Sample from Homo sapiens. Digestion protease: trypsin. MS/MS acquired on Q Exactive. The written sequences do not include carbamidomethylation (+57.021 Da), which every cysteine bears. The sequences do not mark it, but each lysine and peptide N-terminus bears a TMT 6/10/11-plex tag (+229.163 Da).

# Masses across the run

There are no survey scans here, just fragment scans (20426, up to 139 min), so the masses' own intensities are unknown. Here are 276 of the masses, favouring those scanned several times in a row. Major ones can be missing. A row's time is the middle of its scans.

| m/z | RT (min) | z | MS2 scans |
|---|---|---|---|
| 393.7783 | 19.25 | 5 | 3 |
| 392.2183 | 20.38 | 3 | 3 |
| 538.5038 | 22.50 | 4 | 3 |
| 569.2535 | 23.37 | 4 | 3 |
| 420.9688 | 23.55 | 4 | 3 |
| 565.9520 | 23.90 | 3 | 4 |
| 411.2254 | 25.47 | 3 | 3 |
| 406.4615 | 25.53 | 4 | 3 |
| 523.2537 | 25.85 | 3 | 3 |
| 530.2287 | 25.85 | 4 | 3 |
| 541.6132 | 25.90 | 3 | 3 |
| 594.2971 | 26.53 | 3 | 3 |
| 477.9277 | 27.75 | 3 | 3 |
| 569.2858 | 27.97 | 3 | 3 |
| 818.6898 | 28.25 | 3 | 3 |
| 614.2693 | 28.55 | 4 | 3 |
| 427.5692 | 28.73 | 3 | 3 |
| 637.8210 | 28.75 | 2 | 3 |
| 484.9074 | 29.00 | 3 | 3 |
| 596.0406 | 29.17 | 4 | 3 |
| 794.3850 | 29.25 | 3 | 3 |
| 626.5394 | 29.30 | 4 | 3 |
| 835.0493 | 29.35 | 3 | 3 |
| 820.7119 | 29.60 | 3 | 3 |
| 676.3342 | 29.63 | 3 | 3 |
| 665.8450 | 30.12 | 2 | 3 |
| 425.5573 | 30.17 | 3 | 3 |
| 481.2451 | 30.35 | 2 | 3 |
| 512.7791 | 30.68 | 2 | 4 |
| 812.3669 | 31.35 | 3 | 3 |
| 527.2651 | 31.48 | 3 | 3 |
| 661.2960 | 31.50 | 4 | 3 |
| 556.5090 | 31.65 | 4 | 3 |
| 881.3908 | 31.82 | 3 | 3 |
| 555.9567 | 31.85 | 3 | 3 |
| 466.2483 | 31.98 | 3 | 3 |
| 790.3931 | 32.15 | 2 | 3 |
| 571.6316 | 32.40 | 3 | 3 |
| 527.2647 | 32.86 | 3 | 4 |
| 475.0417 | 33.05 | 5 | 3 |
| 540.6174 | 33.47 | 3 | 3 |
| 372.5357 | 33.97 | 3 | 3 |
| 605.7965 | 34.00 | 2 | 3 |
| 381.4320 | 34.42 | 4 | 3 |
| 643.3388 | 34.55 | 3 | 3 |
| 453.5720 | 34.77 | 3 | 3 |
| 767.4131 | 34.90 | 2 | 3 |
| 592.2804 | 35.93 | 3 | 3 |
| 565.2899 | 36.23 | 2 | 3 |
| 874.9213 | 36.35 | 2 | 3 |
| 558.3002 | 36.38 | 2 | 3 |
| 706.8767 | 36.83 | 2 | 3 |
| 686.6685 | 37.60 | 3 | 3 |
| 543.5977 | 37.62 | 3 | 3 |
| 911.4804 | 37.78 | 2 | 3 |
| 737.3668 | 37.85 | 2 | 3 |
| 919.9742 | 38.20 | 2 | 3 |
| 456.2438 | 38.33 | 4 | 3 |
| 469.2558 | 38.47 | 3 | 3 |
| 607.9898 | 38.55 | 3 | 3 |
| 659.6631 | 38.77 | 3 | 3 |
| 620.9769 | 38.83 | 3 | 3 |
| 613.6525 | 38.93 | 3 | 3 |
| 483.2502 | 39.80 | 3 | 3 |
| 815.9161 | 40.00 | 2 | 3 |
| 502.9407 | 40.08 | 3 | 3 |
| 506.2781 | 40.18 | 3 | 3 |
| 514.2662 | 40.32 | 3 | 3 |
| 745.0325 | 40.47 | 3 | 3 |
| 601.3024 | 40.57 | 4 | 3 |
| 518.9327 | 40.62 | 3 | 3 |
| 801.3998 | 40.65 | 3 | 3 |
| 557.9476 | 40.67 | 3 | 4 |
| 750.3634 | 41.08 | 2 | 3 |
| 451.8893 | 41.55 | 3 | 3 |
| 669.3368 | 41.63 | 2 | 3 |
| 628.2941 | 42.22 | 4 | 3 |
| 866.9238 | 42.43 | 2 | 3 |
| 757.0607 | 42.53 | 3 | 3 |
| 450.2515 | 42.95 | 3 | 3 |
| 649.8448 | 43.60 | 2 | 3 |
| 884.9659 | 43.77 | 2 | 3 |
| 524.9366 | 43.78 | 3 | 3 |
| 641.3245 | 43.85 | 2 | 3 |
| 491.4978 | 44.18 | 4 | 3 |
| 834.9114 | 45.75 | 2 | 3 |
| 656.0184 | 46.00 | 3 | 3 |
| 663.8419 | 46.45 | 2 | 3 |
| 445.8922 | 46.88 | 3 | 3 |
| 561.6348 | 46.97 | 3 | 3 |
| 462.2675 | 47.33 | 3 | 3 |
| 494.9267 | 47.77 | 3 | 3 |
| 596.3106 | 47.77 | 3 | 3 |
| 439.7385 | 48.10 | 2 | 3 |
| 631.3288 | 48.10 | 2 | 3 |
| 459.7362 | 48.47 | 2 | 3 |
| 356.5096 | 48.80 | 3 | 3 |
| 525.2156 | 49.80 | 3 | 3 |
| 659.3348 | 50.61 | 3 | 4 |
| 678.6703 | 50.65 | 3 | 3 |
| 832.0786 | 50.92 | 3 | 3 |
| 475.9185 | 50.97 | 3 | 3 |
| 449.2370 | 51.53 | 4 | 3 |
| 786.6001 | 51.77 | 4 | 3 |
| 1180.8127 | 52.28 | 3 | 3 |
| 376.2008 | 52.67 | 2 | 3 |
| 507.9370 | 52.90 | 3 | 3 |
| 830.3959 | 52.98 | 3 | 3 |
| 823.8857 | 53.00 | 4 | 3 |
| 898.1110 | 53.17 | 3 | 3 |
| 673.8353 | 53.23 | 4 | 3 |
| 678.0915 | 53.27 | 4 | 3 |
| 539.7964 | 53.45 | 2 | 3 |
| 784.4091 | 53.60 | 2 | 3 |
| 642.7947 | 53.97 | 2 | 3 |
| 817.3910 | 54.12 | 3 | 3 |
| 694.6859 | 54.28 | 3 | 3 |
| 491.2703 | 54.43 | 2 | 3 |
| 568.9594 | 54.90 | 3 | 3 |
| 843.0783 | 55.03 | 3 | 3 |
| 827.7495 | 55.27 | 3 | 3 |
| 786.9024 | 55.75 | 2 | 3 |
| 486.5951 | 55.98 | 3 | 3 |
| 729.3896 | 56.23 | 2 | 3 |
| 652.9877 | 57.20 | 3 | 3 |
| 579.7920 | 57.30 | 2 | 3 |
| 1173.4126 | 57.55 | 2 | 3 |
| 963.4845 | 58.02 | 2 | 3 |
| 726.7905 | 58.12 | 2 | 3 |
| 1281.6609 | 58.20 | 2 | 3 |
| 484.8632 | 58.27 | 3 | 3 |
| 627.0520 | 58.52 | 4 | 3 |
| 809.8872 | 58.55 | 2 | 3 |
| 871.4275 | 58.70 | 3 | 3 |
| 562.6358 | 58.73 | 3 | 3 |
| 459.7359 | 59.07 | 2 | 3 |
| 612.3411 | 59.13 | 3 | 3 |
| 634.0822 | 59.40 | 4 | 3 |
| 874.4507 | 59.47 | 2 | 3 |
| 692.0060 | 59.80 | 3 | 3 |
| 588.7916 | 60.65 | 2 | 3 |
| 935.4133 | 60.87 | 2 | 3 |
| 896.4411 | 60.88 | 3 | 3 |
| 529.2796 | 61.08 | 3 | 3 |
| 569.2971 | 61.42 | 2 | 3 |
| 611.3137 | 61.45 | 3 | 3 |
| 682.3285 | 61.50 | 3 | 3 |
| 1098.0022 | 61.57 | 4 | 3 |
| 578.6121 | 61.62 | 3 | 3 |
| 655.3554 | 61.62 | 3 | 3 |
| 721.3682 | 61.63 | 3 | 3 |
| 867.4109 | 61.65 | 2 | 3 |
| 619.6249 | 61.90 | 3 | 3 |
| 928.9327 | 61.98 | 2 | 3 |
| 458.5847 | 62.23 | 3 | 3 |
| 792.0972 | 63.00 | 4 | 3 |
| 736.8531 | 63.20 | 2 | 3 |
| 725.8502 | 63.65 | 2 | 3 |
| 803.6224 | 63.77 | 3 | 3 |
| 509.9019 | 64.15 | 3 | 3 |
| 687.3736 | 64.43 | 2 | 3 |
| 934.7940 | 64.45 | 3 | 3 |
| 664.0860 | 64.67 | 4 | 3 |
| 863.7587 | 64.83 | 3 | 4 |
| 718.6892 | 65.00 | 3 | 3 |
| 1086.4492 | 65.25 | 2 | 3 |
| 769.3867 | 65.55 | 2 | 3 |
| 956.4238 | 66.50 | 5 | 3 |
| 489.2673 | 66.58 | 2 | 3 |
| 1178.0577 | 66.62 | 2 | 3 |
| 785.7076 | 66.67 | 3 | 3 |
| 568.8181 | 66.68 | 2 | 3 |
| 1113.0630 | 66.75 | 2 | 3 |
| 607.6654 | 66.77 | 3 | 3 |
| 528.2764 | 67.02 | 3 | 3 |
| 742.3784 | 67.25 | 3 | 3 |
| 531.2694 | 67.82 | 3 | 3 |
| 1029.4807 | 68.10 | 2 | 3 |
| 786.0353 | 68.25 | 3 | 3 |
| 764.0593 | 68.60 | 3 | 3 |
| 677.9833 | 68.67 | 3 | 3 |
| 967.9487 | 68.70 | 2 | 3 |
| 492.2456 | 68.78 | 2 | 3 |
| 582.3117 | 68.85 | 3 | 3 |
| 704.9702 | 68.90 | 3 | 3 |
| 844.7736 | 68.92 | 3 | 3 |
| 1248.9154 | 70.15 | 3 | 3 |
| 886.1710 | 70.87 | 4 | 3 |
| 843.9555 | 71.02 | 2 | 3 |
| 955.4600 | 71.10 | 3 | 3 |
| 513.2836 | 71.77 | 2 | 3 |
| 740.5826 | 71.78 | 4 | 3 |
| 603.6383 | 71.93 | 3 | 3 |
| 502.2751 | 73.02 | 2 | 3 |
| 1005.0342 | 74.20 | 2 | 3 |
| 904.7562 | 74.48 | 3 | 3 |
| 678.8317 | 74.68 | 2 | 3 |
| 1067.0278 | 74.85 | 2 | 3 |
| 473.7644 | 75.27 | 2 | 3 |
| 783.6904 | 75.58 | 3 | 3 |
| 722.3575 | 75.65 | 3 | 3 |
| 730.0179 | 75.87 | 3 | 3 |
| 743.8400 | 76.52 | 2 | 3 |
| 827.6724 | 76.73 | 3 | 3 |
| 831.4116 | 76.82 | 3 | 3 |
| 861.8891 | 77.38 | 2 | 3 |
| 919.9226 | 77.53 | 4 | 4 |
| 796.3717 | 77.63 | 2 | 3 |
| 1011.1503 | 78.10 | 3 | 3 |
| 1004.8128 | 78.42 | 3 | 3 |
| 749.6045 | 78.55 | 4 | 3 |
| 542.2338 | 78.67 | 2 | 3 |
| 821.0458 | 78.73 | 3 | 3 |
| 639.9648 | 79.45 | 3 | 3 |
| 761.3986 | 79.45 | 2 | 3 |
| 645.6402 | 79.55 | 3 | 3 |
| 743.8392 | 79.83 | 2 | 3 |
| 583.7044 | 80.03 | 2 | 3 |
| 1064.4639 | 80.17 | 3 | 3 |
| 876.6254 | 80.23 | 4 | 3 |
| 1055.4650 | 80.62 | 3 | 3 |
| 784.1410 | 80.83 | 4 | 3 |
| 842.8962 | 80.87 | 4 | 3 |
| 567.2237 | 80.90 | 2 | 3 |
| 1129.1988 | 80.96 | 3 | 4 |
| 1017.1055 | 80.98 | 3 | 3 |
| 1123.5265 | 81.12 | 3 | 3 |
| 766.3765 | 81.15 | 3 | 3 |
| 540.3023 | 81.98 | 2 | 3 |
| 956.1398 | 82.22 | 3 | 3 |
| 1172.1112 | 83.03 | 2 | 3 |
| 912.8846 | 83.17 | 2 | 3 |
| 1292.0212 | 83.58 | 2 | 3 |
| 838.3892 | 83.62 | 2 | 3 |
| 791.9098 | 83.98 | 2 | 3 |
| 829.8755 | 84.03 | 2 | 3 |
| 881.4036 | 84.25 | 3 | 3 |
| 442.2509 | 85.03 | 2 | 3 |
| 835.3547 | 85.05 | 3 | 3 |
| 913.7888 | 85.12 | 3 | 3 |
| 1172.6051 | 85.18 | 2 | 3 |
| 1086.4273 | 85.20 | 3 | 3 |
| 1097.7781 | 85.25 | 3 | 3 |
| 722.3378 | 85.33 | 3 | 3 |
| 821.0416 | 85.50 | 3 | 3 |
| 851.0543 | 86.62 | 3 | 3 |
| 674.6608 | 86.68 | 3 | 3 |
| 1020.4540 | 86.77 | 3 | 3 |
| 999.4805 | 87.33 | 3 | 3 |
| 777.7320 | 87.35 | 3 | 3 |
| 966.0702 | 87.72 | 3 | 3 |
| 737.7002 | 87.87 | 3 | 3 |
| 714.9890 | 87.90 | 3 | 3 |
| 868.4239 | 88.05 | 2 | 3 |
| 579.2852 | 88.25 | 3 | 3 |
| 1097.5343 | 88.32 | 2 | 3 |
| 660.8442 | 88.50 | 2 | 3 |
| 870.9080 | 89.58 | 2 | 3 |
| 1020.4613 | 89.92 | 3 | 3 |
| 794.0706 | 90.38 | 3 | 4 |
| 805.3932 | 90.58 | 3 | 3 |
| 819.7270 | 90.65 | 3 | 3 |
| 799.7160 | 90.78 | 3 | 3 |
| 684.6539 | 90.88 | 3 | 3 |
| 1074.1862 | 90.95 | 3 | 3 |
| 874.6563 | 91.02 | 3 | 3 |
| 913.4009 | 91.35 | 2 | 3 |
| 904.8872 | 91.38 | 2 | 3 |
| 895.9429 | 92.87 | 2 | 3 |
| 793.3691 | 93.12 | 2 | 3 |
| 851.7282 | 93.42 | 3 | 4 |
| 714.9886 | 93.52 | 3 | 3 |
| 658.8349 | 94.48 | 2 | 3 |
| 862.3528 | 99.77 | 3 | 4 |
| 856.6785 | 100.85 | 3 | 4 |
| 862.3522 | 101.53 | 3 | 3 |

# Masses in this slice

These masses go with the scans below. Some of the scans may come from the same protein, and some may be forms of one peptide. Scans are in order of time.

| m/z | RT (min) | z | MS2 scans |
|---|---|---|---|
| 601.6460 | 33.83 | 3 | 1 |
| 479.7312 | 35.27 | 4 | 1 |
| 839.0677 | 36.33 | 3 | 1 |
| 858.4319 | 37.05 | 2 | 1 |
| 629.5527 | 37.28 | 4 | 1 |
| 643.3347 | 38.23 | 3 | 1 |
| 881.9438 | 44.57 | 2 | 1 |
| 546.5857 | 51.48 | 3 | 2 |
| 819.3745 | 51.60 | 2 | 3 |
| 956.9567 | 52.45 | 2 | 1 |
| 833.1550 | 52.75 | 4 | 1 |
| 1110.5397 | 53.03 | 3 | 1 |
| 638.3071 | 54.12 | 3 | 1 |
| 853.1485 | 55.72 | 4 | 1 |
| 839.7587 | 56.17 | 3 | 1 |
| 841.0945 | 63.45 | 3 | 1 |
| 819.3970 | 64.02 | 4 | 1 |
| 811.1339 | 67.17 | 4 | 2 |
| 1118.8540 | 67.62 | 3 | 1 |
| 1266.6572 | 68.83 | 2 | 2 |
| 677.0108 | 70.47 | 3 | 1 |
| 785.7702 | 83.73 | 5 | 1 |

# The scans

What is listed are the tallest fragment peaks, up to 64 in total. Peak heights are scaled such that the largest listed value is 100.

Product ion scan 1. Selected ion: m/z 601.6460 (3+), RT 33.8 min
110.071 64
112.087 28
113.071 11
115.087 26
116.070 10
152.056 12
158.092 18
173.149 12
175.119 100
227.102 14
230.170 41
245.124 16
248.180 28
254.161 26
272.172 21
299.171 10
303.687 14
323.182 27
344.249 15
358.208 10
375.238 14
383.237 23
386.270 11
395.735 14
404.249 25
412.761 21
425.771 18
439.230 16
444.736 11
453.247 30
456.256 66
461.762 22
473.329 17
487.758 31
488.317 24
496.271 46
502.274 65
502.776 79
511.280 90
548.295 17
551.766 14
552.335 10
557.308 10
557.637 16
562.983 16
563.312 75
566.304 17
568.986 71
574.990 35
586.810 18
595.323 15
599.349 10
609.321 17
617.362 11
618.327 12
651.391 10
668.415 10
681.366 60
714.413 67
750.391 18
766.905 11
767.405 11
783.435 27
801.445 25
Likeliest peptide: RQHRDS[Phospho]PEILSR
Assignment confidence: near certain
Could also be: nothing close
Protein: Alsin (ALS2, Q96Q42)
Fragment matches: 175.119 (y1) | 568.986 (p-H3PO4+++) | 714.413 (y6) | 110.071 (H immonium) | 496.271 (b6-H3PO4++) | 230.170 (intact tag) | 453.247 (b5-NH3++) | 112.087 (R-NH3 immonium) | 783.435 (y7-H3PO4) | 404.249 (b4++) | 488.317 (y4) | 461.762 (b5++) | 158.092 (y1-NH3) | 609.321 (b8-H3PO4++) | 245.124 (y2-NH3) | 395.735 (b4-NH3++) | 375.238 (y3) | 617.362 (y5) | 386.270 (b1) | 651.391 (b3) | 358.208 (y3-NH3) | 599.349 (y5-H2O)

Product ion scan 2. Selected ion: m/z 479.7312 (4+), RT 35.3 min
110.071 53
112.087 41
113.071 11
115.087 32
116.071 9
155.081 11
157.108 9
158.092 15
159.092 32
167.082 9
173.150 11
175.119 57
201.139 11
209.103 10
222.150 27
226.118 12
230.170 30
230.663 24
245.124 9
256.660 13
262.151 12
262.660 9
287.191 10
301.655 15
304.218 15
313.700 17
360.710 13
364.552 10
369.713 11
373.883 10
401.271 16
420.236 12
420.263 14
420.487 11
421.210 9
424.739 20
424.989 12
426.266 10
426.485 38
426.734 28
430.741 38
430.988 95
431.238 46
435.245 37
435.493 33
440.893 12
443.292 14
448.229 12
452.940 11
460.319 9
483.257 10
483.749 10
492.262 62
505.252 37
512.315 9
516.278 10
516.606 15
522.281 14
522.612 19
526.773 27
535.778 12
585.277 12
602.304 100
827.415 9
Likeliest peptide: GRS[Phospho]RS[Phospho]PQRPGWSR
Assignment confidence: near certain
Could also be: nothing close
Protein: Serine/arginine repetitive matrix protein 2 (SRRM2, Q9UQ35)
Fragment matches: 602.304 (y5) | 492.262 (y8++) | 175.119 (y1) | 112.087 (R-NH3 immonium) | 505.252 (y4) | 159.092 (W immonium) | 230.170 (intact tag) | 222.150 (b2++) | 526.773 (y9-H3PO4++) | 301.655 (y5++) | 158.092 (y1-NH3) | 443.292 (b2) | 256.660 (b3-H3PO4++) | 262.151 (y2) | 448.229 (y3) | 585.277 (y5-NH3) | 426.266 (b2-NH3) | 483.749 (y8-NH3++) | 483.257 (y8-H2O++) | 287.191 (b1) | 512.315 (b3-H3PO4) | 245.124 (y2-NH3) | 157.108 (y1-H2O)

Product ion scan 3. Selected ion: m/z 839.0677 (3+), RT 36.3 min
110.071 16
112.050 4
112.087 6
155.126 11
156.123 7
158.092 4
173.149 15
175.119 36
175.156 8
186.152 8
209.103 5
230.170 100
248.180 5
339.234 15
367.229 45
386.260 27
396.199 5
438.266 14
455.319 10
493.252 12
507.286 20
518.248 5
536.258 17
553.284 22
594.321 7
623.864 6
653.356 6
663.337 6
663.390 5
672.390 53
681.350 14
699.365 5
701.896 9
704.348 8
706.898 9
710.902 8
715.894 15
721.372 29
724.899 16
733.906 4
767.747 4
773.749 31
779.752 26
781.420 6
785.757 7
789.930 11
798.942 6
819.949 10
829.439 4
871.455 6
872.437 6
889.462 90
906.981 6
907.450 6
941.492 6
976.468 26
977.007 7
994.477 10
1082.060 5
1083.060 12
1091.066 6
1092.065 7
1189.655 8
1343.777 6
Likeliest peptide: HAS[Phospho]SSPES[Phospho]PKPAPAPGSHR
Assignment confidence: toss-up
Could also be: HASSS[Phospho]PES[Phospho]PKPAPAPGSHR [long shot]; HASS[Phospho]SPES[Phospho]PKPAPAPGSHR [long shot]
Positional isomers that this scan does not fully resolve.
Protein: Serine/arginine repetitive matrix protein 2 (SRRM2, Q9UQ35)
Fragment matches, assuming the first: 230.170 (intact tag) | 889.462 (y9) | 672.390 (y11++) | 367.229 (b1) | 175.119 (y1) | 721.372 (y7) | 553.284 (y5) | 507.286 (b3-H3PO4) | 536.258 (y5-NH3) | 110.071 (H immonium) | 339.234 (a1) | 681.350 (b5-H3PO4) | 438.266 (b2) | 819.949 (y14-H3PO4++) | 455.319 (PK internal) | 706.898 (y12-H3PO4++) | 704.348 (y7-NH3) | 594.321 (b4-H3PO4) | 906.981 (y16-H3PO4++) | 871.455 (y9-H2O) | 112.087 (R-NH3 immonium) | 907.450 (b7-H3PO4) | 872.437 (y9-NH3) | 1343.777 (y11) | 623.864 (y10++) | 663.390 (y11-H2O++) | 158.092 (y1-NH3)

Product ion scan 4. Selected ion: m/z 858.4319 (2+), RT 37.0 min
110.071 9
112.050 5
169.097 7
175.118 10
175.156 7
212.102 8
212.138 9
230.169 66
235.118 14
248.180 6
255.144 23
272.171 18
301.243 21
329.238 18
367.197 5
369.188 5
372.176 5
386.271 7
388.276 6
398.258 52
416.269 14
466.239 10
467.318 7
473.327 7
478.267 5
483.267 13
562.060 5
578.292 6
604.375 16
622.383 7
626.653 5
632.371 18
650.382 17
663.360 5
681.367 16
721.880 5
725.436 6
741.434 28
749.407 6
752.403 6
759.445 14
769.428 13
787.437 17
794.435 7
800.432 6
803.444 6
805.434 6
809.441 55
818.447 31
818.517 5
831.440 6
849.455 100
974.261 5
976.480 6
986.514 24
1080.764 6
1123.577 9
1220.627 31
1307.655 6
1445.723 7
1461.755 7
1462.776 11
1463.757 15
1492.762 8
Likeliest peptide: VS[Phospho]PHHPAPTPNPR
Assignment confidence: near certain
Could also be: nothing close
Protein: Runt-related transcription factor 1 (RUNX1, Q01196)
Fragment matches: 849.455 (y8) | 230.169 (intact tag) | 809.441 (p-H3PO4++) | 398.258 (b2-H3PO4) | 1220.627 (y11) | 986.514 (y9) | 255.144 (y2-NH3) | 301.243 (a1) | 632.371 (b4-H3PO4) | 329.238 (b1) | 272.171 (y2) | 681.367 (y6) | 235.118 (PH internal) | 769.428 (b5-H3PO4) | 483.267 (y4) | 466.239 (y4-NH3) | 175.118 (y1) | 110.071 (H immonium) | 1123.577 (y10) | 212.102 (PN internal) | 169.097 (PA internal) | 578.292 (PAPTPN internal) | 752.403 (y7) | 831.440 (y8-H2O) | 367.197 (PAPT internal) | 369.188 (y3-NH3) | 372.176 (PHH internal) | 663.360 (y6-H2O)

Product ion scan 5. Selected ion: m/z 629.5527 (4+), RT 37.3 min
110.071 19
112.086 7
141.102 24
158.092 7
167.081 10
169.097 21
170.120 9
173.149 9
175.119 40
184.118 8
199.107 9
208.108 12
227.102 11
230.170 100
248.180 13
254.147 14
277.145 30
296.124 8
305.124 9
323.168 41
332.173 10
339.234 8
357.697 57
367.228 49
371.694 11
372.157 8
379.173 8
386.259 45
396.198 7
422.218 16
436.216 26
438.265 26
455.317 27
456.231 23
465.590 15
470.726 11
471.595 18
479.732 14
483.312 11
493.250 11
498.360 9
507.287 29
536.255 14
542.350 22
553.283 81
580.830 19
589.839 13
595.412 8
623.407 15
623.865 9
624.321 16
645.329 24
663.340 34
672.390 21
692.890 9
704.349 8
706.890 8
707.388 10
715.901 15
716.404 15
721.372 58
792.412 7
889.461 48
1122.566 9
Likeliest peptide: HAS[Phospho]SS[Phospho]PESPKPAPAPGSHR
Assignment confidence: toss-up
Could also be: HAS[Phospho]S[Phospho]SPESPKPAPAPGSHR [long shot]; HAS[Phospho]SSPES[Phospho]PKPAPAPGSHR [long shot]; HASS[Phospho]S[Phospho]PESPKPAPAPGSHR [long shot]
Positional isomers that this scan does not fully resolve.
Protein: Serine/arginine repetitive matrix protein 2 (SRRM2, Q9UQ35)
Fragment matches, assuming the first: 230.170 (intact tag) | 553.283 (y5) | 721.372 (y7) | 367.228 (b1) | 889.461 (y9) | 323.168 (PAPG internal) | 175.119 (y1) | 277.145 (y5++) | 507.287 (b3-H3PO4) | 455.317 (PK internal) | 438.265 (b2) | 141.102 (PA-CO internal) | 456.231 (y4) | 542.350 (SPK internal) | 672.390 (y11++) | 169.097 (PA internal) | 110.071 (H immonium) | 624.321 (y6) | 716.404 (y12++ 13C) | 715.901 (y12++) | 623.407 (PKPA internal) | 536.255 (y5-NH3) | 254.147 (b3-H3PO4++) | 227.102 (PE internal) | 707.388 (y12-NH3++) | 623.865 (y10++) | 199.107 (PE-CO internal) | 339.234 (a1) | 379.173 (PGSH internal) | 704.349 (y7-NH3) | 184.118 (b1++) | 158.092 (y1-NH3) | 112.086 (R-NH3 immonium) | 792.412 (y8)

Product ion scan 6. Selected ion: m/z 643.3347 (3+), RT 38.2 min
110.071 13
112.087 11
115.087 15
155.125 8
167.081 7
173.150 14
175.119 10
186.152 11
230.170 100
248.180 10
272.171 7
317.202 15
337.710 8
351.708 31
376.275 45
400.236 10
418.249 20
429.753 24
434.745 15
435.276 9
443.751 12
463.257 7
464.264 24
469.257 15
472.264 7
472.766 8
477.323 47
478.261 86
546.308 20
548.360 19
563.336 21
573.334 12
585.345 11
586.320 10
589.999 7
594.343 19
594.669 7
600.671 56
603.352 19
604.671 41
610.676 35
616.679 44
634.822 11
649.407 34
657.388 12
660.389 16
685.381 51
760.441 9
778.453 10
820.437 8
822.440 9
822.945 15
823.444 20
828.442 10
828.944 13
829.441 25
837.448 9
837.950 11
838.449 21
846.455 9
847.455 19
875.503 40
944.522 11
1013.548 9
Likeliest peptide: STQRPSS[Phospho]PETATK
Assignment confidence: very likely
Could also be: nothing close
Protein: Serine/arginine repetitive matrix protein 2 (SRRM2, Q9UQ35)
Fragment matches: 230.170 (intact tag) | 478.261 (b7-H3PO4++) | 685.381 (b4-NH3) | 477.323 (y2) | 376.275 (y1) | 875.503 (y6) | 610.676 (p-H3PO4+++) | 649.407 (y4) | 351.708 (b4++) | 546.308 (b3) | 418.249 (b2) | 548.360 (y3) | 434.745 (b6-H2O++) | 317.202 (b1) | 443.751 (b6++) | 112.087 (R-NH3 immonium) | 944.522 (y7-H3PO4) | 400.236 (b5++) | 778.453 (y5) | 760.441 (y5-H2O) | 472.766 (y7-H3PO4++)

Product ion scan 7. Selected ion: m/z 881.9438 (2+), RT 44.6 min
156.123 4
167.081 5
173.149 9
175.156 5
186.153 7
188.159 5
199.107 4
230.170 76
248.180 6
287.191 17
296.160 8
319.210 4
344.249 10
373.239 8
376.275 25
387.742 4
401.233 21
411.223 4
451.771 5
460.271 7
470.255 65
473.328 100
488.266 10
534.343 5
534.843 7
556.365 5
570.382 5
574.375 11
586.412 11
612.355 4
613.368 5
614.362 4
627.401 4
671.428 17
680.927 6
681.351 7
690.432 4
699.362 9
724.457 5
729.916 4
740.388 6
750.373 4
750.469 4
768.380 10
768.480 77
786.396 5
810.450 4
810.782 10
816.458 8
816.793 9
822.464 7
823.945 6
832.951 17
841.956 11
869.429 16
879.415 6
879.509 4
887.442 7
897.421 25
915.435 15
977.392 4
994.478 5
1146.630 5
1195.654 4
Likeliest peptide: GNS[Phospho]PNSEPPTPK
Assignment confidence: very likely
Could also be: GNSPNS[Phospho]EPPTPK [long shot]
Positional isomers that this scan does not fully resolve.
Protein: Protein PRRC2A (PRRC2A, P48634)
Fragment matches, assuming the first: 473.328 (y2) | 768.480 (y5) | 230.170 (intact tag) | 470.255 (b3-H3PO4) | 897.421 (b7-H3PO4) | 376.275 (y1) | 401.233 (b2) | 671.428 (y4) | 832.951 (p-H3PO4++) | 287.191 (b1) | 574.375 (y3) | 768.380 (b6-H3PO4) | 296.160 (PPT internal) | 373.239 (a2) | 681.351 (b5-H3PO4) | 994.478 (b8-H3PO4) | 556.365 (y3-H2O) | 977.392 (b7-H2O) | 1195.654 (y9) | 199.107 (PT internal) | 879.509 (y6-H2O) | 750.469 (y5-H2O)

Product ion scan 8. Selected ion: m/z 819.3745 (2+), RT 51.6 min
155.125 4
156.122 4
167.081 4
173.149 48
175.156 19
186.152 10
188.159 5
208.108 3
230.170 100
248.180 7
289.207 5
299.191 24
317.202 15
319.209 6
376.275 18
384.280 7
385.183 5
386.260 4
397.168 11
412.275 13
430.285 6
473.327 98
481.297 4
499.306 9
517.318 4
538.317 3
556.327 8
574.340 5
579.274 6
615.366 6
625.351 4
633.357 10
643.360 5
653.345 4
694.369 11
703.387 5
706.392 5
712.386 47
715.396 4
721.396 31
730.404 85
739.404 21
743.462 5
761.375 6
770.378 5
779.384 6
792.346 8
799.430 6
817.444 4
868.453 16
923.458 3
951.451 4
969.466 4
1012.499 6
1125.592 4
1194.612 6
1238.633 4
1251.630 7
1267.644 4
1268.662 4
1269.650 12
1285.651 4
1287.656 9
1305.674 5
Likeliest peptide: SLSGS[Phospho]S[Phospho]PCPK
Assignment confidence: very likely
Could also be: nothing close
Protein: Serine/arginine repetitive matrix protein 2 (SRRM2, Q9UQ35)
Fragment matches: 230.170 (intact tag) | 473.327 (y2) | 730.404 (y4) | 376.275 (y1) | 317.202 (b1) | 412.275 (b2-H2O) | 633.357 (y3) | 499.306 (b3-H2O) | 556.327 (b4-H2O) | 799.430 (y5-H3PO4) | 430.285 (b2) | 289.207 (a1) | 574.340 (b4) | 770.378 (p-H3PO4++) | 643.360 (b5-H3PO4) | 517.318 (b3)

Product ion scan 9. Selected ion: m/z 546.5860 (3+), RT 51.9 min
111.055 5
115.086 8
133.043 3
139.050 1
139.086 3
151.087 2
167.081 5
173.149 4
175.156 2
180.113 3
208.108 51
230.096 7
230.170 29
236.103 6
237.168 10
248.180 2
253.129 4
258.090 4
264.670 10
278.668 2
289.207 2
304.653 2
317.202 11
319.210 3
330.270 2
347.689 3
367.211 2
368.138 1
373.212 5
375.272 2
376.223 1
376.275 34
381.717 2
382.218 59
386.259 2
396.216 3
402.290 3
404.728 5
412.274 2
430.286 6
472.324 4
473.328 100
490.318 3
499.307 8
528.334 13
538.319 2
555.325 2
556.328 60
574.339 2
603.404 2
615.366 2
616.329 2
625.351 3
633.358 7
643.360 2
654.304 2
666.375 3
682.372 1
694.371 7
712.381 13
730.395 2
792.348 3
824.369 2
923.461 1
Same neutral mass as scan 8, in a different charge state and at about the same time. A modification may sit on another residue here, which would move the fragments between the two sites. Recurring here: scan 8's b1, b2, y1, y2 and y3.
Likeliest peptide: SLS[Phospho]GSS[Phospho]PCPK
Assignment confidence: very likely
Could also be: SLSGS[Phospho]S[Phospho]PCPK [long shot]
Positional isomers that this scan does not fully resolve.
Protein: Serine/arginine repetitive matrix protein 2 (SRRM2, Q9UQ35)
Fragment matches, assuming the first: 473.328 (y2) | 556.328 (b4-H3PO4) | 376.275 (y1) | 230.170 (intact tag) | 317.202 (b1) | 237.168 (y2++) | 499.307 (b3-H3PO4) | 230.096 (PC-CO internal) | 633.358 (y3) | 430.286 (b2) | 258.090 (PC internal) | 133.043 (C(cam) immonium) | 402.290 (a2) | 289.207 (a1) | 654.304 (b4) | 643.360 (b5-H3PO4) | 616.329 (y3-NH3) | 412.274 (b2-H2O)

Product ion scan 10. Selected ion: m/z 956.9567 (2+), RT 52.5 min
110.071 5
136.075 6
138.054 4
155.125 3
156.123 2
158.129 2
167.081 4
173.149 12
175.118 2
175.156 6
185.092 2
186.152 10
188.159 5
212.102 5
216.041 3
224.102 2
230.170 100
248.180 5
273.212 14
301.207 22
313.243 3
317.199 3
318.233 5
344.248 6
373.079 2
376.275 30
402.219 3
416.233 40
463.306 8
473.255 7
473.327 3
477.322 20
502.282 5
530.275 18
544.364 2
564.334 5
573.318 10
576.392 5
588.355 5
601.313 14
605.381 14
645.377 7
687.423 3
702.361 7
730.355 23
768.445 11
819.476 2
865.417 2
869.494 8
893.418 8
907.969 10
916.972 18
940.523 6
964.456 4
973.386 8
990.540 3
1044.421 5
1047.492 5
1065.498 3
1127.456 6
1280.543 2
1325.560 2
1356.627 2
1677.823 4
Likeliest peptide: ADGGAEY[Phospho]ATYQTK
Assignment confidence: near certain
Could also be: nothing close
Protein: Isoform B of Membrane cofactor protein (CD46, P15529-2) (or a close relative)
Fragment matches: 230.170 (intact tag) | 416.233 (b2) | 376.275 (y1) | 730.355 (b6) | 301.207 (b1) | 477.322 (y2) | 530.275 (b4) | 605.381 (y3) | 273.212 (a1) | 601.313 (b5) | 768.445 (y4) | 907.969 (p-H3PO4++) | 573.318 (a5) | 869.494 (y5) | 973.386 (b7) | 702.361 (a6) | 473.255 (b3) | 940.523 (y6) | 1127.456 (b9-H2O) | 136.075 (Y immonium) | 502.282 (a4) | 588.355 (y3-NH3) | 1044.421 (b8) | 216.041 (Y(ph) immonium) | 373.079 (EY[Phospho] internal)

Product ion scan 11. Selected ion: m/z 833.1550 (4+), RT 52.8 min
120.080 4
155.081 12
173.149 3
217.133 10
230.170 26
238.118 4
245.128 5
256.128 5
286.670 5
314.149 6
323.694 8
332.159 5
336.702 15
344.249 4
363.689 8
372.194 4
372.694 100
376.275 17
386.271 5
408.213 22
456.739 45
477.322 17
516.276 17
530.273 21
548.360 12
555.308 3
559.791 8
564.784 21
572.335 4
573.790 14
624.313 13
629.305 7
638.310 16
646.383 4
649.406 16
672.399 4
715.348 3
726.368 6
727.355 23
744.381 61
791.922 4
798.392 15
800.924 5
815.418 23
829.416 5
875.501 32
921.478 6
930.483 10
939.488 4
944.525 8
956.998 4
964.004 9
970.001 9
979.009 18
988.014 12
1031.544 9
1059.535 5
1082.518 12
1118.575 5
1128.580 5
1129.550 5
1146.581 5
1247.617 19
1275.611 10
Relative to scan 6, the neutral mass is about 1401.61 Da heavier. Shared peaks include that scan's y1, y2, y3, y4 and y6.
Likeliest peptide: RGEGDAPFSEPGTTSTQRPSS[Phospho]PETATK
Assignment confidence: likely
Could also be: RGEGDAPFSEPGTTS[Phospho]TQRPSSPETATK [long shot]; RGEGDAPFSEPGTTST[Phospho]QRPSSPETATK [long shot]; RGEGDAPFSEPGTTSTQRPS[Phospho]SPETATK [long shot]
Positional isomers that this scan does not fully resolve.
Protein: Serine/arginine repetitive matrix protein 2 (SRRM2, Q9UQ35)
Fragment matches, assuming the first: 372.694 (b5++) | 744.381 (b5) | 456.739 (b7++) | 875.501 (y6) | 230.170 (intact tag) | 727.355 (b5-NH3) | 815.418 (b6) | 408.213 (b6++) | 530.273 (b8++) | 564.784 (b9-H2O++) | 1247.617 (a10) | 979.009 (y17-H3PO4++) | 516.276 (y8-H3PO4++) | 376.275 (y1) | 477.322 (y2) | 638.310 (b10++) | 649.406 (y4) | 798.392 (b6-NH3) | 573.790 (b9++) | 155.081 (PG internal) | 548.360 (y3) | 1275.611 (b10) | 930.483 (y16-H3PO4++) | 217.133 (PF-CO internal) | 1031.544 (a8) | 944.525 (y7-H3PO4) | 363.689 (b5-H2O++) | 629.305 (b10-H2O++) | 314.149 (PFS-H2O internal) | 726.368 (b5-H2O) | 245.128 (PF internal) | 1118.575 (a9) | 386.271 (b1) | 800.924 (y13-H3PO4++) | 1146.581 (b9) | 256.128 (PGT internal) | 332.159 (PFS internal) | 1059.535 (b8) | 286.670 (b3++) | 572.335 (b3) | 238.118 (PGT-H2O internal) | 120.080 (F immonium) | 555.308 (b3-NH3) | 715.348 (b12++)

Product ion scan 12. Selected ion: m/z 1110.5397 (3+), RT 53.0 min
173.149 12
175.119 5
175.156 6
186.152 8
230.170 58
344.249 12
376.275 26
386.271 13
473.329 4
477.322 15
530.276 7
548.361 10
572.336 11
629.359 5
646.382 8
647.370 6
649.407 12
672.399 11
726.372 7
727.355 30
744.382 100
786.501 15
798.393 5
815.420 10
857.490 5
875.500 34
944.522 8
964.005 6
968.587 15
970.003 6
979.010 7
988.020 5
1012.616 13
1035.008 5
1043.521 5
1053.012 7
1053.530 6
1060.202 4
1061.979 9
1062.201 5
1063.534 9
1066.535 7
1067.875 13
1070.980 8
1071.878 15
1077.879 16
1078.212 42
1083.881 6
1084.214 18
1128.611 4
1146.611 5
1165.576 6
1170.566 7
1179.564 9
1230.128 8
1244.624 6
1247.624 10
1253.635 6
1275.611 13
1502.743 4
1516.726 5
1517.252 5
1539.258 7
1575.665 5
Relative to scan 6, the neutral mass is about 1401.61 Da heavier. Shared peaks include that scan's y1, y2, y3, y4 and y6.
Likeliest peptide: RGEGDAPFSEPGTTSTQRPSS[Phospho]PETATK
Assignment confidence: likely
Could also be: RGEGDAPFSEPGTTS[Phospho]TQRPSSPETATK [long shot]; RGEGDAPFSEPGT[Phospho]TSTQRPSSPETATK [long shot]; RGEGDAPFSEPGTT[Phospho]STQRPSSPETATK [long shot]
Positional isomers that this scan does not fully resolve.
Protein: Serine/arginine repetitive matrix protein 2 (SRRM2, Q9UQ35)
Fragment matches, assuming the first: 744.382 (b5) | 230.170 (intact tag) | 1078.212 (p-H3PO4+++ 13C) | 875.500 (y6) | 727.355 (b5-NH3) | 376.275 (y1) | 1077.879 (p-H3PO4+++) | 477.322 (y2) | 386.271 (b1) | 1275.611 (b10) | 649.407 (y4) | 572.336 (b3) | 548.361 (y3) | 1247.624 (a10) | 815.420 (b6) | 944.522 (y7-H3PO4) | 979.010 (y17-H3PO4++) | 726.372 (b5-H2O) | 530.276 (b8++) | 1244.624 (y22-H3PO4++) | 798.393 (b6-NH3) | 857.490 (y6-H2O) | 1043.521 (b18-H2O++) | 629.359 (b4) | 1128.611 (y9-H3PO4)

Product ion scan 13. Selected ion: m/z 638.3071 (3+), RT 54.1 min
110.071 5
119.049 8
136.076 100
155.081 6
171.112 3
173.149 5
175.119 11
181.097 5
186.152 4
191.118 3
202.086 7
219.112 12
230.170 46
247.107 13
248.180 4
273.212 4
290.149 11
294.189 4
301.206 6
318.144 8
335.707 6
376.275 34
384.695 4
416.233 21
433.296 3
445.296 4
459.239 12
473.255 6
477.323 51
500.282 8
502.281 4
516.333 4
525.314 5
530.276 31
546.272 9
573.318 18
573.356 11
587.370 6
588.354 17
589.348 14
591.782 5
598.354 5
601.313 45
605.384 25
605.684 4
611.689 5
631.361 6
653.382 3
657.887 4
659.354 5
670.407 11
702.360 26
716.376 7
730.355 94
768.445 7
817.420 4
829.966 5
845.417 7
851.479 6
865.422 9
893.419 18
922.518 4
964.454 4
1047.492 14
Same neutral mass as scan 10, in a different charge state, but 2 min later. A modification may sit on another residue here, which would move the fragments between the two sites. Shared peaks include that scan's b3, b4, b5, b6, y1, y2, y3 and y4.
Likeliest peptide: ADGGAEYAT[Phospho]YQTK
Assignment confidence: near certain
Could also be: nothing close
Protein: Isoform B of Membrane cofactor protein (CD46, P15529-2) (or a close relative)
Fragment matches: 136.076 (Y immonium) | 730.355 (b6) | 477.323 (y2) | 230.170 (intact tag) | 601.313 (b5) | 376.275 (y1) | 530.276 (b4) | 702.360 (a6) | 605.384 (y3) | 416.233 (b2) | 573.318 (a5) | 893.419 (b7) | 588.354 (y3-NH3) | 1047.492 (b9-H3PO4) | 865.422 (a7) | 768.445 (y4) | 587.370 (y3-H2O) | 301.206 (b1) | 473.255 (b3) | 851.479 (y5-H3PO4) | 922.518 (y6-H3PO4) | 273.212 (a1) | 502.281 (a4) | 964.454 (b8) | 294.189 (y3-H2O++)

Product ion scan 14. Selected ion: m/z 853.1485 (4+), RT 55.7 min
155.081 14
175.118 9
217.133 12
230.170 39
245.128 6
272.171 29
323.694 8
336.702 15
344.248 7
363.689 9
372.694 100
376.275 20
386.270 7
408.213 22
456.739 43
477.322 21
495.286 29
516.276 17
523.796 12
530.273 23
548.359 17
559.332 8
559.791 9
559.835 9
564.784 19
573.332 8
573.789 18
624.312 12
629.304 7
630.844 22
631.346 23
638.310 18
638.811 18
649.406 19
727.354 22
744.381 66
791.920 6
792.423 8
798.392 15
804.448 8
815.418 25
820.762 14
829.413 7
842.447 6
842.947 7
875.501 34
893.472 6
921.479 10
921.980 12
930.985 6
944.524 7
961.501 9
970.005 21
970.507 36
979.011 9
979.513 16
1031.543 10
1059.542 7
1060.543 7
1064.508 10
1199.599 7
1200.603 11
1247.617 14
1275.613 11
Likeliest peptide: RGEGDAPFSEPGTTS[Phospho]TQRPSS[Phospho]PETATK
Assignment confidence: long shot
Could also be: RGEGDAPFSEPGTTSTQRPS[Phospho]S[Phospho]PETATK [long shot]; RGEGDAPFSEPGTT[Phospho]STQRPSS[Phospho]PETATK [long shot]; RGEGDAPFSEPGTTST[Phospho]QRPSS[Phospho]PETATK [long shot]
Positional isomers that this scan does not fully resolve.
Protein: Serine/arginine repetitive matrix protein 2 (SRRM2, Q9UQ35), if the peptide is right
Fragment matches, assuming the first: 372.694 (b5++) | 744.381 (b5) | 456.739 (b7++) | 230.170 (intact tag) | 875.501 (y6) | 815.418 (b6) | 530.273 (b8++) | 727.354 (b5-NH3) | 408.213 (b6++) | 477.322 (y2) | 376.275 (y1) | 564.784 (b9-H2O++) | 649.406 (y4) | 573.789 (b9++) | 638.811 (b10++ 13C) | 638.310 (b10++) | 548.359 (y3) | 516.276 (y8-H3PO4++) | 798.392 (b6-NH3) | 1247.617 (a10) | 155.081 (PG internal) | 217.133 (PF-CO internal) | 1275.613 (b10) | 1031.543 (a8) | 363.689 (b5-H2O++) | 1060.543 (b8 13C) | 629.304 (b10-H2O++) | 1059.542 (b8) | 386.270 (b1) | 944.524 (y7-H3PO4) | 245.128 (PF internal)

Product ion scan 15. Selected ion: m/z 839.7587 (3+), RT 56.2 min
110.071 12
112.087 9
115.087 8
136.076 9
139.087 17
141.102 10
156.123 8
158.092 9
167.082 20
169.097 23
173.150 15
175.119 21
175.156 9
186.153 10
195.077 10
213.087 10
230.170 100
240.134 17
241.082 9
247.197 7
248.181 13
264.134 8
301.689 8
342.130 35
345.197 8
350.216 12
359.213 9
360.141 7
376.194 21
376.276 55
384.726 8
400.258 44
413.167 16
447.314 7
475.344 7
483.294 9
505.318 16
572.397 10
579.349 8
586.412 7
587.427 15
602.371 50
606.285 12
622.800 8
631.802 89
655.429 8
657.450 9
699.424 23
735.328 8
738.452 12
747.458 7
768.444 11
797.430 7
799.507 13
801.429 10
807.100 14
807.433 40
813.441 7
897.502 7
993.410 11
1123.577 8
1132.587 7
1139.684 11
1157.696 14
Likeliest peptide: KSS[Phospho]SLVDIREEETEGGSR
Assignment confidence: long shot
Could also be: KS[Phospho]SSLVDIREEETEGGSR [long shot]; KSSS[Phospho]LVDIREEETEGGSR [long shot]
Positional isomers that this scan does not fully resolve.
Protein: Alsin (ALS2, Q96Q42)
Fragment matches, assuming the first: 230.170 (intact tag) | 631.802 (y11++) | 342.130 (EET-H2O internal) | 376.194 (y4) | 175.119 (y1) | 587.427 (b1) | 1157.696 (b7-H3PO4) | 807.100 (p-H3PO4+++) | 606.285 (y6) | 993.410 (y9) | 158.092 (y1-NH3) | 112.087 (R-NH3 immonium) | 735.328 (y7) | 579.349 (b7-H3PO4++) | 622.800 (y11-H2O++) | 360.141 (EET internal)

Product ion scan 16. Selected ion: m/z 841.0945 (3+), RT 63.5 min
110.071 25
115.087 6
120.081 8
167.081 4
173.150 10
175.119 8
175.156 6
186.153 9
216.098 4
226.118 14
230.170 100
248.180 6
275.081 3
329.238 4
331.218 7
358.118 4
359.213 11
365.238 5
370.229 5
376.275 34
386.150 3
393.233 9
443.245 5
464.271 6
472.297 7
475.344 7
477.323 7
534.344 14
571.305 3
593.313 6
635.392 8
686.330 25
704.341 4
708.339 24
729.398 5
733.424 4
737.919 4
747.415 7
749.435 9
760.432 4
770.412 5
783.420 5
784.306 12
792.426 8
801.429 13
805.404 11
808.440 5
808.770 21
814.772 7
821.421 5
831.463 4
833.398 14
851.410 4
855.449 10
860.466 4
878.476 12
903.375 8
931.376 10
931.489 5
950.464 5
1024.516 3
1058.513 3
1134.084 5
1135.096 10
Likeliest peptide: YAEDIEGKQS[Phospho]EEEVK
Assignment confidence: near certain
Could also be: nothing close
Protein: Chromodomain-helicase-DNA-binding protein 9 (CHD9, Q3L8U1)
Fragment matches: 230.170 (intact tag) | 376.275 (y1) | 708.339 (b4) | 393.233 (b1) | 475.344 (y2) | 593.313 (b3) | 464.271 (b2) | 808.440 (p-H3PO4+++) | 365.238 (a1) | 950.464 (b6) | 931.489 (y6-H3PO4) | 821.421 (b5) | 733.424 (y4) | 1024.516 (b14-H3PO4++)

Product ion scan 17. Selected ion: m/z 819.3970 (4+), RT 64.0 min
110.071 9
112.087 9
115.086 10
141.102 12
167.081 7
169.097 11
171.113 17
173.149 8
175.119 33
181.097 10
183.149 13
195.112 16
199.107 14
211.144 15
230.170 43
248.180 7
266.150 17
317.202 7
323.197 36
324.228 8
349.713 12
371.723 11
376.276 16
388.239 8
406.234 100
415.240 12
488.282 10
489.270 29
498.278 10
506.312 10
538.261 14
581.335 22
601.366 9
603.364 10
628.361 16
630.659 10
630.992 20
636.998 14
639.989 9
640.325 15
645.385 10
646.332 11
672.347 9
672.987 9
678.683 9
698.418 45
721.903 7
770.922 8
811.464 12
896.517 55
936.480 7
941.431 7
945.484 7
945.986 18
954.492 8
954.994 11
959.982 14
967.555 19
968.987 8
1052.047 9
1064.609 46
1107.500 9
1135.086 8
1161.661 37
Likeliest peptide: SATRPS[Phospho]PS[Phospho]PERSSTGPEPPAPTPLLAER
Assignment confidence: toss-up
Could also be: SATRPS[Phospho]PSPERSS[Phospho]TGPEPPAPTPLLAER [long shot]; SATRPS[Phospho]PSPERS[Phospho]STGPEPPAPTPLLAER [long shot]; SATRPS[Phospho]PSPERSST[Phospho]GPEPPAPTPLLAER [long shot]
Positional isomers that this scan does not fully resolve.
Protein: Serine/arginine repetitive matrix protein 2 (SRRM2, Q9UQ35), if the peptide is right
Fragment matches, assuming the first: 406.234 (b6-H3PO4++) | 896.517 (y8) | 1064.609 (y10) | 698.418 (y6) | 230.170 (intact tag) | 1161.661 (y11) | 323.197 (b4++) | 175.119 (y1) | 581.335 (y11++) | 967.555 (y9) | 171.113 (PT-CO internal) | 266.150 (PPA internal) | 195.112 (PP internal) | 628.361 (b4-NH3) | 211.144 (PL internal) | 199.107 (PT internal) | 538.261 (b8-H3PO4++) | 183.149 (PL-CO internal) | 141.102 (PA-CO internal) | 349.713 (y6++) | 811.464 (b6-H3PO4) | 169.097 (PA internal) | 371.723 (b5++) | 645.385 (b4) | 181.097 (PT-H2O internal) | 488.282 (y4) | 601.366 (y5) | 112.087 (R-NH3 immonium) | 324.228 (PLL internal) | 388.239 (b2) | 317.202 (b1)

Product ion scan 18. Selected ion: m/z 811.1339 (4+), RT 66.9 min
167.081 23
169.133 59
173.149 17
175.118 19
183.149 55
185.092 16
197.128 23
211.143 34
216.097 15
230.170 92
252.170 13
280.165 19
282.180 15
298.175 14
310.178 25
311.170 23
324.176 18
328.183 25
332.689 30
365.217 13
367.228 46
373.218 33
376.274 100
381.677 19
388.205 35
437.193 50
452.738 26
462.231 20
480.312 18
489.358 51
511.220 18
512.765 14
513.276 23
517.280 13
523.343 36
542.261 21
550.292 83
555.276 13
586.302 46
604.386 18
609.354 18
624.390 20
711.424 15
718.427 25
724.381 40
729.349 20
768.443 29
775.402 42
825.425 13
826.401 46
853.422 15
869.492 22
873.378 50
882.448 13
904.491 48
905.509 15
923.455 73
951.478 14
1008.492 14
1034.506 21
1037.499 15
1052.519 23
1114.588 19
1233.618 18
Likeliest peptide: HGGS[Phospho]PQPLATTPLSQEPVNPPSEAS[Phospho]PTR
Assignment confidence: very likely
Could also be: nothing close
Protein: Serine/arginine repetitive matrix protein 2 (SRRM2, Q9UQ35)
Fragment matches: 230.170 (intact tag) | 550.292 (b4-H3PO4) | 923.455 (y9-H3PO4) | 873.378 (b6) | 437.193 (b6++) | 367.228 (b1) | 826.401 (y8-H3PO4) | 775.402 (b6-H3PO4) | 388.205 (b6-H3PO4++) | 373.218 (y3) | 513.276 (y5-H3PO4) | 311.170 (PVN internal) | 542.261 (b8++) | 729.349 (y7-H3PO4) | 462.231 (y9-H3PO4++) | 280.165 (PLS-H2O internal) | 175.118 (y1) | 1233.618 (y12-H3PO4) | 511.220 (y9++) | 324.176 (b5-H3PO4++) | 1037.499 (y10-H3PO4) | 282.180 (PLA internal) | 298.175 (PLS internal) | 555.276 (PLSQE internal)

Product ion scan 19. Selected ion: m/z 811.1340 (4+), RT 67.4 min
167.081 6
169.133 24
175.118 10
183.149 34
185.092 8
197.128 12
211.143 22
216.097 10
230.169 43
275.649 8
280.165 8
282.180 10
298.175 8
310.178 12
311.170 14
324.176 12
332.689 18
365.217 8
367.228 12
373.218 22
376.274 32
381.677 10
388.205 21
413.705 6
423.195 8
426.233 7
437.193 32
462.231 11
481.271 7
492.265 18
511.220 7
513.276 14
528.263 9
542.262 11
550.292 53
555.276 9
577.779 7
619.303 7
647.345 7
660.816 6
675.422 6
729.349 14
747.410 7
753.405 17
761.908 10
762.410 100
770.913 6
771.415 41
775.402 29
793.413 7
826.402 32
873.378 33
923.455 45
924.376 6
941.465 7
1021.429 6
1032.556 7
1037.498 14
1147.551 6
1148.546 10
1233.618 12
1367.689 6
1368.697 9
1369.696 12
Same precursor as scan 18. The peaks in common include that scan's b1, b6, b6++, b8++, y1, y3 and y9++.
Likeliest peptide: HGGS[Phospho]PQPLATTPLSQEPVNPPSEAS[Phospho]PTR
Assignment confidence: near certain
Could also be: nothing close
Protein: Serine/arginine repetitive matrix protein 2 (SRRM2, Q9UQ35)
Fragment matches: 550.292 (b4-H3PO4) | 923.455 (y9-H3PO4) | 230.169 (intact tag) | 183.149 (PL-CO internal) | 873.378 (b6) | 437.193 (b6++) | 826.402 (y8-H3PO4) | 775.402 (b6-H3PO4) | 169.133 (PV-CO internal) | 211.143 (PL internal) | 373.218 (y3) | 388.205 (b6-H3PO4++) | 729.349 (y7-H3PO4) | 311.170 (PVN internal) | 513.276 (y5-H3PO4) | 1037.498 (y10-H3PO4) | 367.228 (b1) | 1233.618 (y12-H3PO4) | 197.128 (PV internal) | 324.176 (b5-H3PO4++) | 542.262 (b8++) | 462.231 (y9-H3PO4++) | 175.118 (y1) | 282.180 (PLA internal) | 216.097 (SQ internal) | 555.276 (PLSQE internal) | 280.165 (PLS-H2O internal) | 275.649 (b4-H3PO4++) | 185.092 (PS internal) | 298.175 (PLS internal) | 481.271 (b3) | 511.220 (y9++) | 577.779 (b9++) | 619.303 (b10-H2O++) | 426.233 (PLSQ internal) | 647.345 (b5-H3PO4) | 1021.429 (y9) | 924.376 (y8) | 167.081 (PS-H2O internal) | 413.705 (y8-H3PO4++)

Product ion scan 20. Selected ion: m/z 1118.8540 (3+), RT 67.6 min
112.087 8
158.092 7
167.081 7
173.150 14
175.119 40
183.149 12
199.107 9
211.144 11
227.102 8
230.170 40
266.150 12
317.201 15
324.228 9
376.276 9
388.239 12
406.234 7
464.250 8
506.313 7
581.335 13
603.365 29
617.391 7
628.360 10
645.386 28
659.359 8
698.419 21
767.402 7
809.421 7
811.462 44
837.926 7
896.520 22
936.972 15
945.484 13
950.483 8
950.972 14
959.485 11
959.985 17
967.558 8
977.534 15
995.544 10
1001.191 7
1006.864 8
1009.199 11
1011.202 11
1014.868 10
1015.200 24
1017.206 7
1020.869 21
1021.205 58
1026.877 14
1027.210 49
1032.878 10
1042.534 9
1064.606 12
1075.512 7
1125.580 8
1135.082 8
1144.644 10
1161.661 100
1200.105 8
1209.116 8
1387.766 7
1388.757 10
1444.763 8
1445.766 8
Likeliest peptide: SATRPS[Phospho]PS[Phospho]PERS[Phospho]STGPEPPAPTPLLAER
Assignment confidence: long shot
Could also be: SATRPS[Phospho]PS[Phospho]PERSST[Phospho]GPEPPAPTPLLAER [long shot]; SATRPS[Phospho]PS[Phospho]PERSS[Phospho]TGPEPPAPTPLLAER [long shot]; SATRPS[Phospho]PSPERS[Phospho]ST[Phospho]GPEPPAPTPLLAER [long shot]
Positional isomers that this scan does not fully resolve.
Protein: Serine/arginine repetitive matrix protein 2 (SRRM2, Q9UQ35), if the peptide is right
Fragment matches, assuming the first: 1161.661 (y11) | 811.462 (b6-H3PO4) | 175.119 (y1) | 230.170 (intact tag) | 645.386 (b4) | 896.520 (y8) | 698.419 (y6) | 317.201 (b1) | 581.335 (y11++) | 266.150 (PPA internal) | 1064.606 (y10) | 388.239 (b2) | 1144.644 (y11-NH3) | 628.360 (b4-NH3) | 1042.534 (y20-H3PO4++) | 324.228 (PLL internal) | 967.558 (y9) | 464.250 (PPAPT internal) | 112.087 (R-NH3 immonium) | 1387.766 (y13) | 406.234 (b6-H3PO4++) | 1075.512 (b8-H3PO4) | 158.092 (y1-NH3) | 617.391 (a4)

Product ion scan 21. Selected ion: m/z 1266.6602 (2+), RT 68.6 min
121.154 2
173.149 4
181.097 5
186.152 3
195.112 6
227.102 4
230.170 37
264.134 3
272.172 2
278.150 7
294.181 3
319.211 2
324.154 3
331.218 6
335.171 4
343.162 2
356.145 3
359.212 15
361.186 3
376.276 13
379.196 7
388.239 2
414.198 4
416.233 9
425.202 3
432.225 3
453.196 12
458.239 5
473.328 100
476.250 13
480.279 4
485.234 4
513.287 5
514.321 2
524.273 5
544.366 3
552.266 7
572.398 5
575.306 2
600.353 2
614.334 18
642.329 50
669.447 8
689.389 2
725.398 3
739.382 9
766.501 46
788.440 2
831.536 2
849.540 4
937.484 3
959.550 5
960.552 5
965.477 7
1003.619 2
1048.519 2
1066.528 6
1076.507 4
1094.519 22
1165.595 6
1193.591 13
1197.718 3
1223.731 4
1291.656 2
Likeliest peptide: EGPEPPEEVPPPTT[Phospho]PPVPK
Assignment confidence: very likely
Could also be: nothing close
Protein: Protein PRRC2A (PRRC2A, P48634)
Fragment matches: 473.328 (y2) | 642.329 (b4) | 766.501 (y5) | 230.170 (intact tag) | 1094.519 (b8) | 614.334 (a4) | 359.212 (b1) | 1193.591 (b9) | 376.276 (y1) | 453.196 (EPPE internal) | 416.233 (b2) | 739.382 (b5) | 669.447 (y4) | 965.477 (b7) | 552.266 (PPEEV internal) | 1165.595 (a9) | 1066.528 (a8) | 331.218 (a1) | 195.112 (PP internal) | 513.287 (b3) | 572.398 (y3) | 1076.507 (b8-H2O) | 849.540 (y6-H3PO4) | 227.102 (PE internal) | 294.181 (VPP internal) | 356.145 (PEE internal) | 937.484 (y15-NH3++) | 324.154 (PEP internal) | 388.239 (a2)

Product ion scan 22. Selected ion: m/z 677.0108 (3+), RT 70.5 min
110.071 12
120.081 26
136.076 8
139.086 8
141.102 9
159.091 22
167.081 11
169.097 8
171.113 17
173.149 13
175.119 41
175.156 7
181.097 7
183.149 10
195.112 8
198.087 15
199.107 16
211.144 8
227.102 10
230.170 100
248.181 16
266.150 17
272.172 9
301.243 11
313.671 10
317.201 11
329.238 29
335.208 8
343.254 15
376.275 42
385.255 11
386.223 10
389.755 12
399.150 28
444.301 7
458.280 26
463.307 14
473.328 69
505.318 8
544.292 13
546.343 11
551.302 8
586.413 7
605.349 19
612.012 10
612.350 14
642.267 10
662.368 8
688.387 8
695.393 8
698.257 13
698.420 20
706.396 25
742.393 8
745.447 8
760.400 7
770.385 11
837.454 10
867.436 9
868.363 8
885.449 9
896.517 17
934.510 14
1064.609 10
Likeliest peptide: SS[Phospho]TGPEPPAPTPLLAER
Assignment confidence: likely
Could also be: SST[Phospho]GPEPPAPTPLLAER [long shot]
Positional isomers that this scan does not fully resolve.
Protein: Serine/arginine repetitive matrix protein 2 (SRRM2, Q9UQ35)
Fragment matches, assuming the first: 230.170 (intact tag) | 175.119 (y1) | 698.420 (y6) | 896.517 (y8) | 544.292 (b4-H3PO4) | 317.201 (b1) | 770.385 (b6-H3PO4) | 642.267 (b4) | 1064.609 (y10) | 386.223 (b2-H3PO4) | 867.436 (b7-H3PO4) | 868.363 (b6)

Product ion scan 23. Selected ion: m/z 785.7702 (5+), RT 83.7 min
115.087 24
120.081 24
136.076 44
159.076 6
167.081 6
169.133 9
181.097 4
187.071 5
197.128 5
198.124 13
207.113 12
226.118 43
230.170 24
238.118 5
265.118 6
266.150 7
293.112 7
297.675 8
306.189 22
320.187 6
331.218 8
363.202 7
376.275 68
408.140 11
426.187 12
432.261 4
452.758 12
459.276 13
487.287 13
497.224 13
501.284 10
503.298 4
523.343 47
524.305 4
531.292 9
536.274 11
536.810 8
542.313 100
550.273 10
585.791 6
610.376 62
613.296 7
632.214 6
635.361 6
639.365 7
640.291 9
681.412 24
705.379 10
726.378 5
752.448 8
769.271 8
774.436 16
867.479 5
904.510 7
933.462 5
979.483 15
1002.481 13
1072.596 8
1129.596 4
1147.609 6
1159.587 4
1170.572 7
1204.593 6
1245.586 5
Likeliest peptide: TQT[Phospho]PPVS[Phospho]PAPQPTEERLPSS[Phospho]PVYEDAASFK
Assignment confidence: toss-up
Could also be: TQT[Phospho]PPVS[Phospho]PAPQPTEERLPS[Phospho]SPVYEDAASFK [long shot]; TQT[Phospho]PPVS[Phospho]PAPQPT[Phospho]EERLPSSPVYEDAASFK [long shot]
Positional isomers that this scan does not fully resolve.
Protein: Src substrate cortactin (CTTN, Q14247)
Fragment matches, assuming the first: 542.313 (b3-H3PO4) | 376.275 (y1) | 610.376 (y3) | 523.343 (y2) | 136.076 (Y immonium) | 226.118 (PQ internal) | 230.170 (intact tag) | 681.412 (y4) | 120.081 (F immonium) | 979.483 (y7-NH3) | 198.124 (PQ-CO internal) | 1002.481 (b7-H3PO4) | 459.276 (b2) | 408.140 (YED internal) | 169.133 (PV-CO internal) | 640.291 (b3) | 331.218 (b1) | 752.448 (y5) | 266.150 (PAP internal) | 1170.572 (b9-H3PO4) | 293.112 (YE internal) | 613.296 (PTEER internal) | 639.365 (b4-H3PO4) | 265.118 (YE-CO internal) | 159.076 (AS internal) | 933.462 (b6) | 867.479 (y6) | 197.128 (PV internal) | 187.071 (DA internal) | 726.378 (PTEERL internal) | 1159.587 (y8)

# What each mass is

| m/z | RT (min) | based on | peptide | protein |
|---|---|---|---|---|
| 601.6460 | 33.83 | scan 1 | RQHRDS[Phospho]PEILSR | ALS2 |
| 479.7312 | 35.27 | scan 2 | GRS[Phospho]RS[Phospho]PQRPGWSR | SRRM2 |
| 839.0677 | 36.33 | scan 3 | HAS[Phospho]SSPES[Phospho]PKPAPAPGSHR (site uncertain) | SRRM2 |
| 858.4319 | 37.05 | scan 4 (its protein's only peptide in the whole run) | VS[Phospho]PHHPAPTPNPR | RUNX1 (rests on one peptide) |
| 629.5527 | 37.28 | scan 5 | HAS[Phospho]SS[Phospho]PESPKPAPAPGSHR (site uncertain) | SRRM2 |
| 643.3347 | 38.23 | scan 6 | STQRPSS[Phospho]PETATK | SRRM2 |
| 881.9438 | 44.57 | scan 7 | GNS[Phospho]PNSEPPTPK (site uncertain) | PRRC2A |
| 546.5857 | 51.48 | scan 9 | SLS[Phospho]GSS[Phospho]PCPK (site uncertain) | SRRM2 |
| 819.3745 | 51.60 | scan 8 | SLSGS[Phospho]S[Phospho]PCPK | SRRM2 |
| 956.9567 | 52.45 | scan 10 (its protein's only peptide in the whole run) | ADGGAEY[Phospho]ATYQTK | CD46 (or a close relative) (rests on one peptide) |
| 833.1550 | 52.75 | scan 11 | RGEGDAPFSEPGTTSTQRPSS[Phospho]PETATK (site uncertain) | SRRM2 |
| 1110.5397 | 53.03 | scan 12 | RGEGDAPFSEPGTTSTQRPSS[Phospho]PETATK (site uncertain) | SRRM2 |
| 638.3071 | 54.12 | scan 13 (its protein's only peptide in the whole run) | ADGGAEYAT[Phospho]YQTK | CD46 (or a close relative) (rests on one peptide) |
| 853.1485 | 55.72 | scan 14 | RGEGDAPFSEPGTTS[Phospho]TQRPSS[Phospho]PETATK (only a guess) | SRRM2, if the peptide is right |
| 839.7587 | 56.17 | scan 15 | KSS[Phospho]SLVDIREEETEGGSR (site uncertain) | ALS2 |
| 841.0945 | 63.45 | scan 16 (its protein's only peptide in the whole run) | YAEDIEGKQS[Phospho]EEEVK | CHD9 (rests on one peptide) |
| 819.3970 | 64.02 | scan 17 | SATRPS[Phospho]PS[Phospho]PERSSTGPEPPAPTPLLAER (uncertain) | SRRM2, if the peptide is right |
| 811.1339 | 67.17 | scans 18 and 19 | HGGS[Phospho]PQPLATTPLSQEPVNPPSEAS[Phospho]PTR | SRRM2 |
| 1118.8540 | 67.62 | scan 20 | SATRPS[Phospho]PS[Phospho]PERS[Phospho]STGPEPPAPTPLLAER (only a guess) | SRRM2, if the peptide is right |
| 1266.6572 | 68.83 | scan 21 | EGPEPPEEVPPPTT[Phospho]PPVPK | PRRC2A |
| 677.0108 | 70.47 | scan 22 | SS[Phospho]TGPEPPAPTPLLAER (site uncertain) | SRRM2 |
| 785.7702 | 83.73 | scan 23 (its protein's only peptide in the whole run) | TQT[Phospho]PPVS[Phospho]PAPQPTEERLPSS[Phospho]PVYEDAASFK (site uncertain) | CTTN (rests on one peptide) |

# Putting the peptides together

- Scans 1 and 15: 2 peptides of Alsin (ALS2, Q96Q42). These scans cover residues 463-480 and 1330-1341 of its 1657 residues.
- Scans 2, 3, 5, 6, 8, 9, 11, 12, 18, 19 and 22: 7 peptides of Serine/arginine repetitive matrix protein 2 (SRRM2, Q9UQ35). These scans cover residues 303-329, 357-401, 433-451, 532-544 and 778-787 of its 2752 residues. Scans 14, 17 and 20 may belong here too.
- Scans 7 and 21: 2 peptides of Protein PRRC2A (PRRC2A, P48634). These scans cover residues 378-389 and 597-615 of its 2157 residues.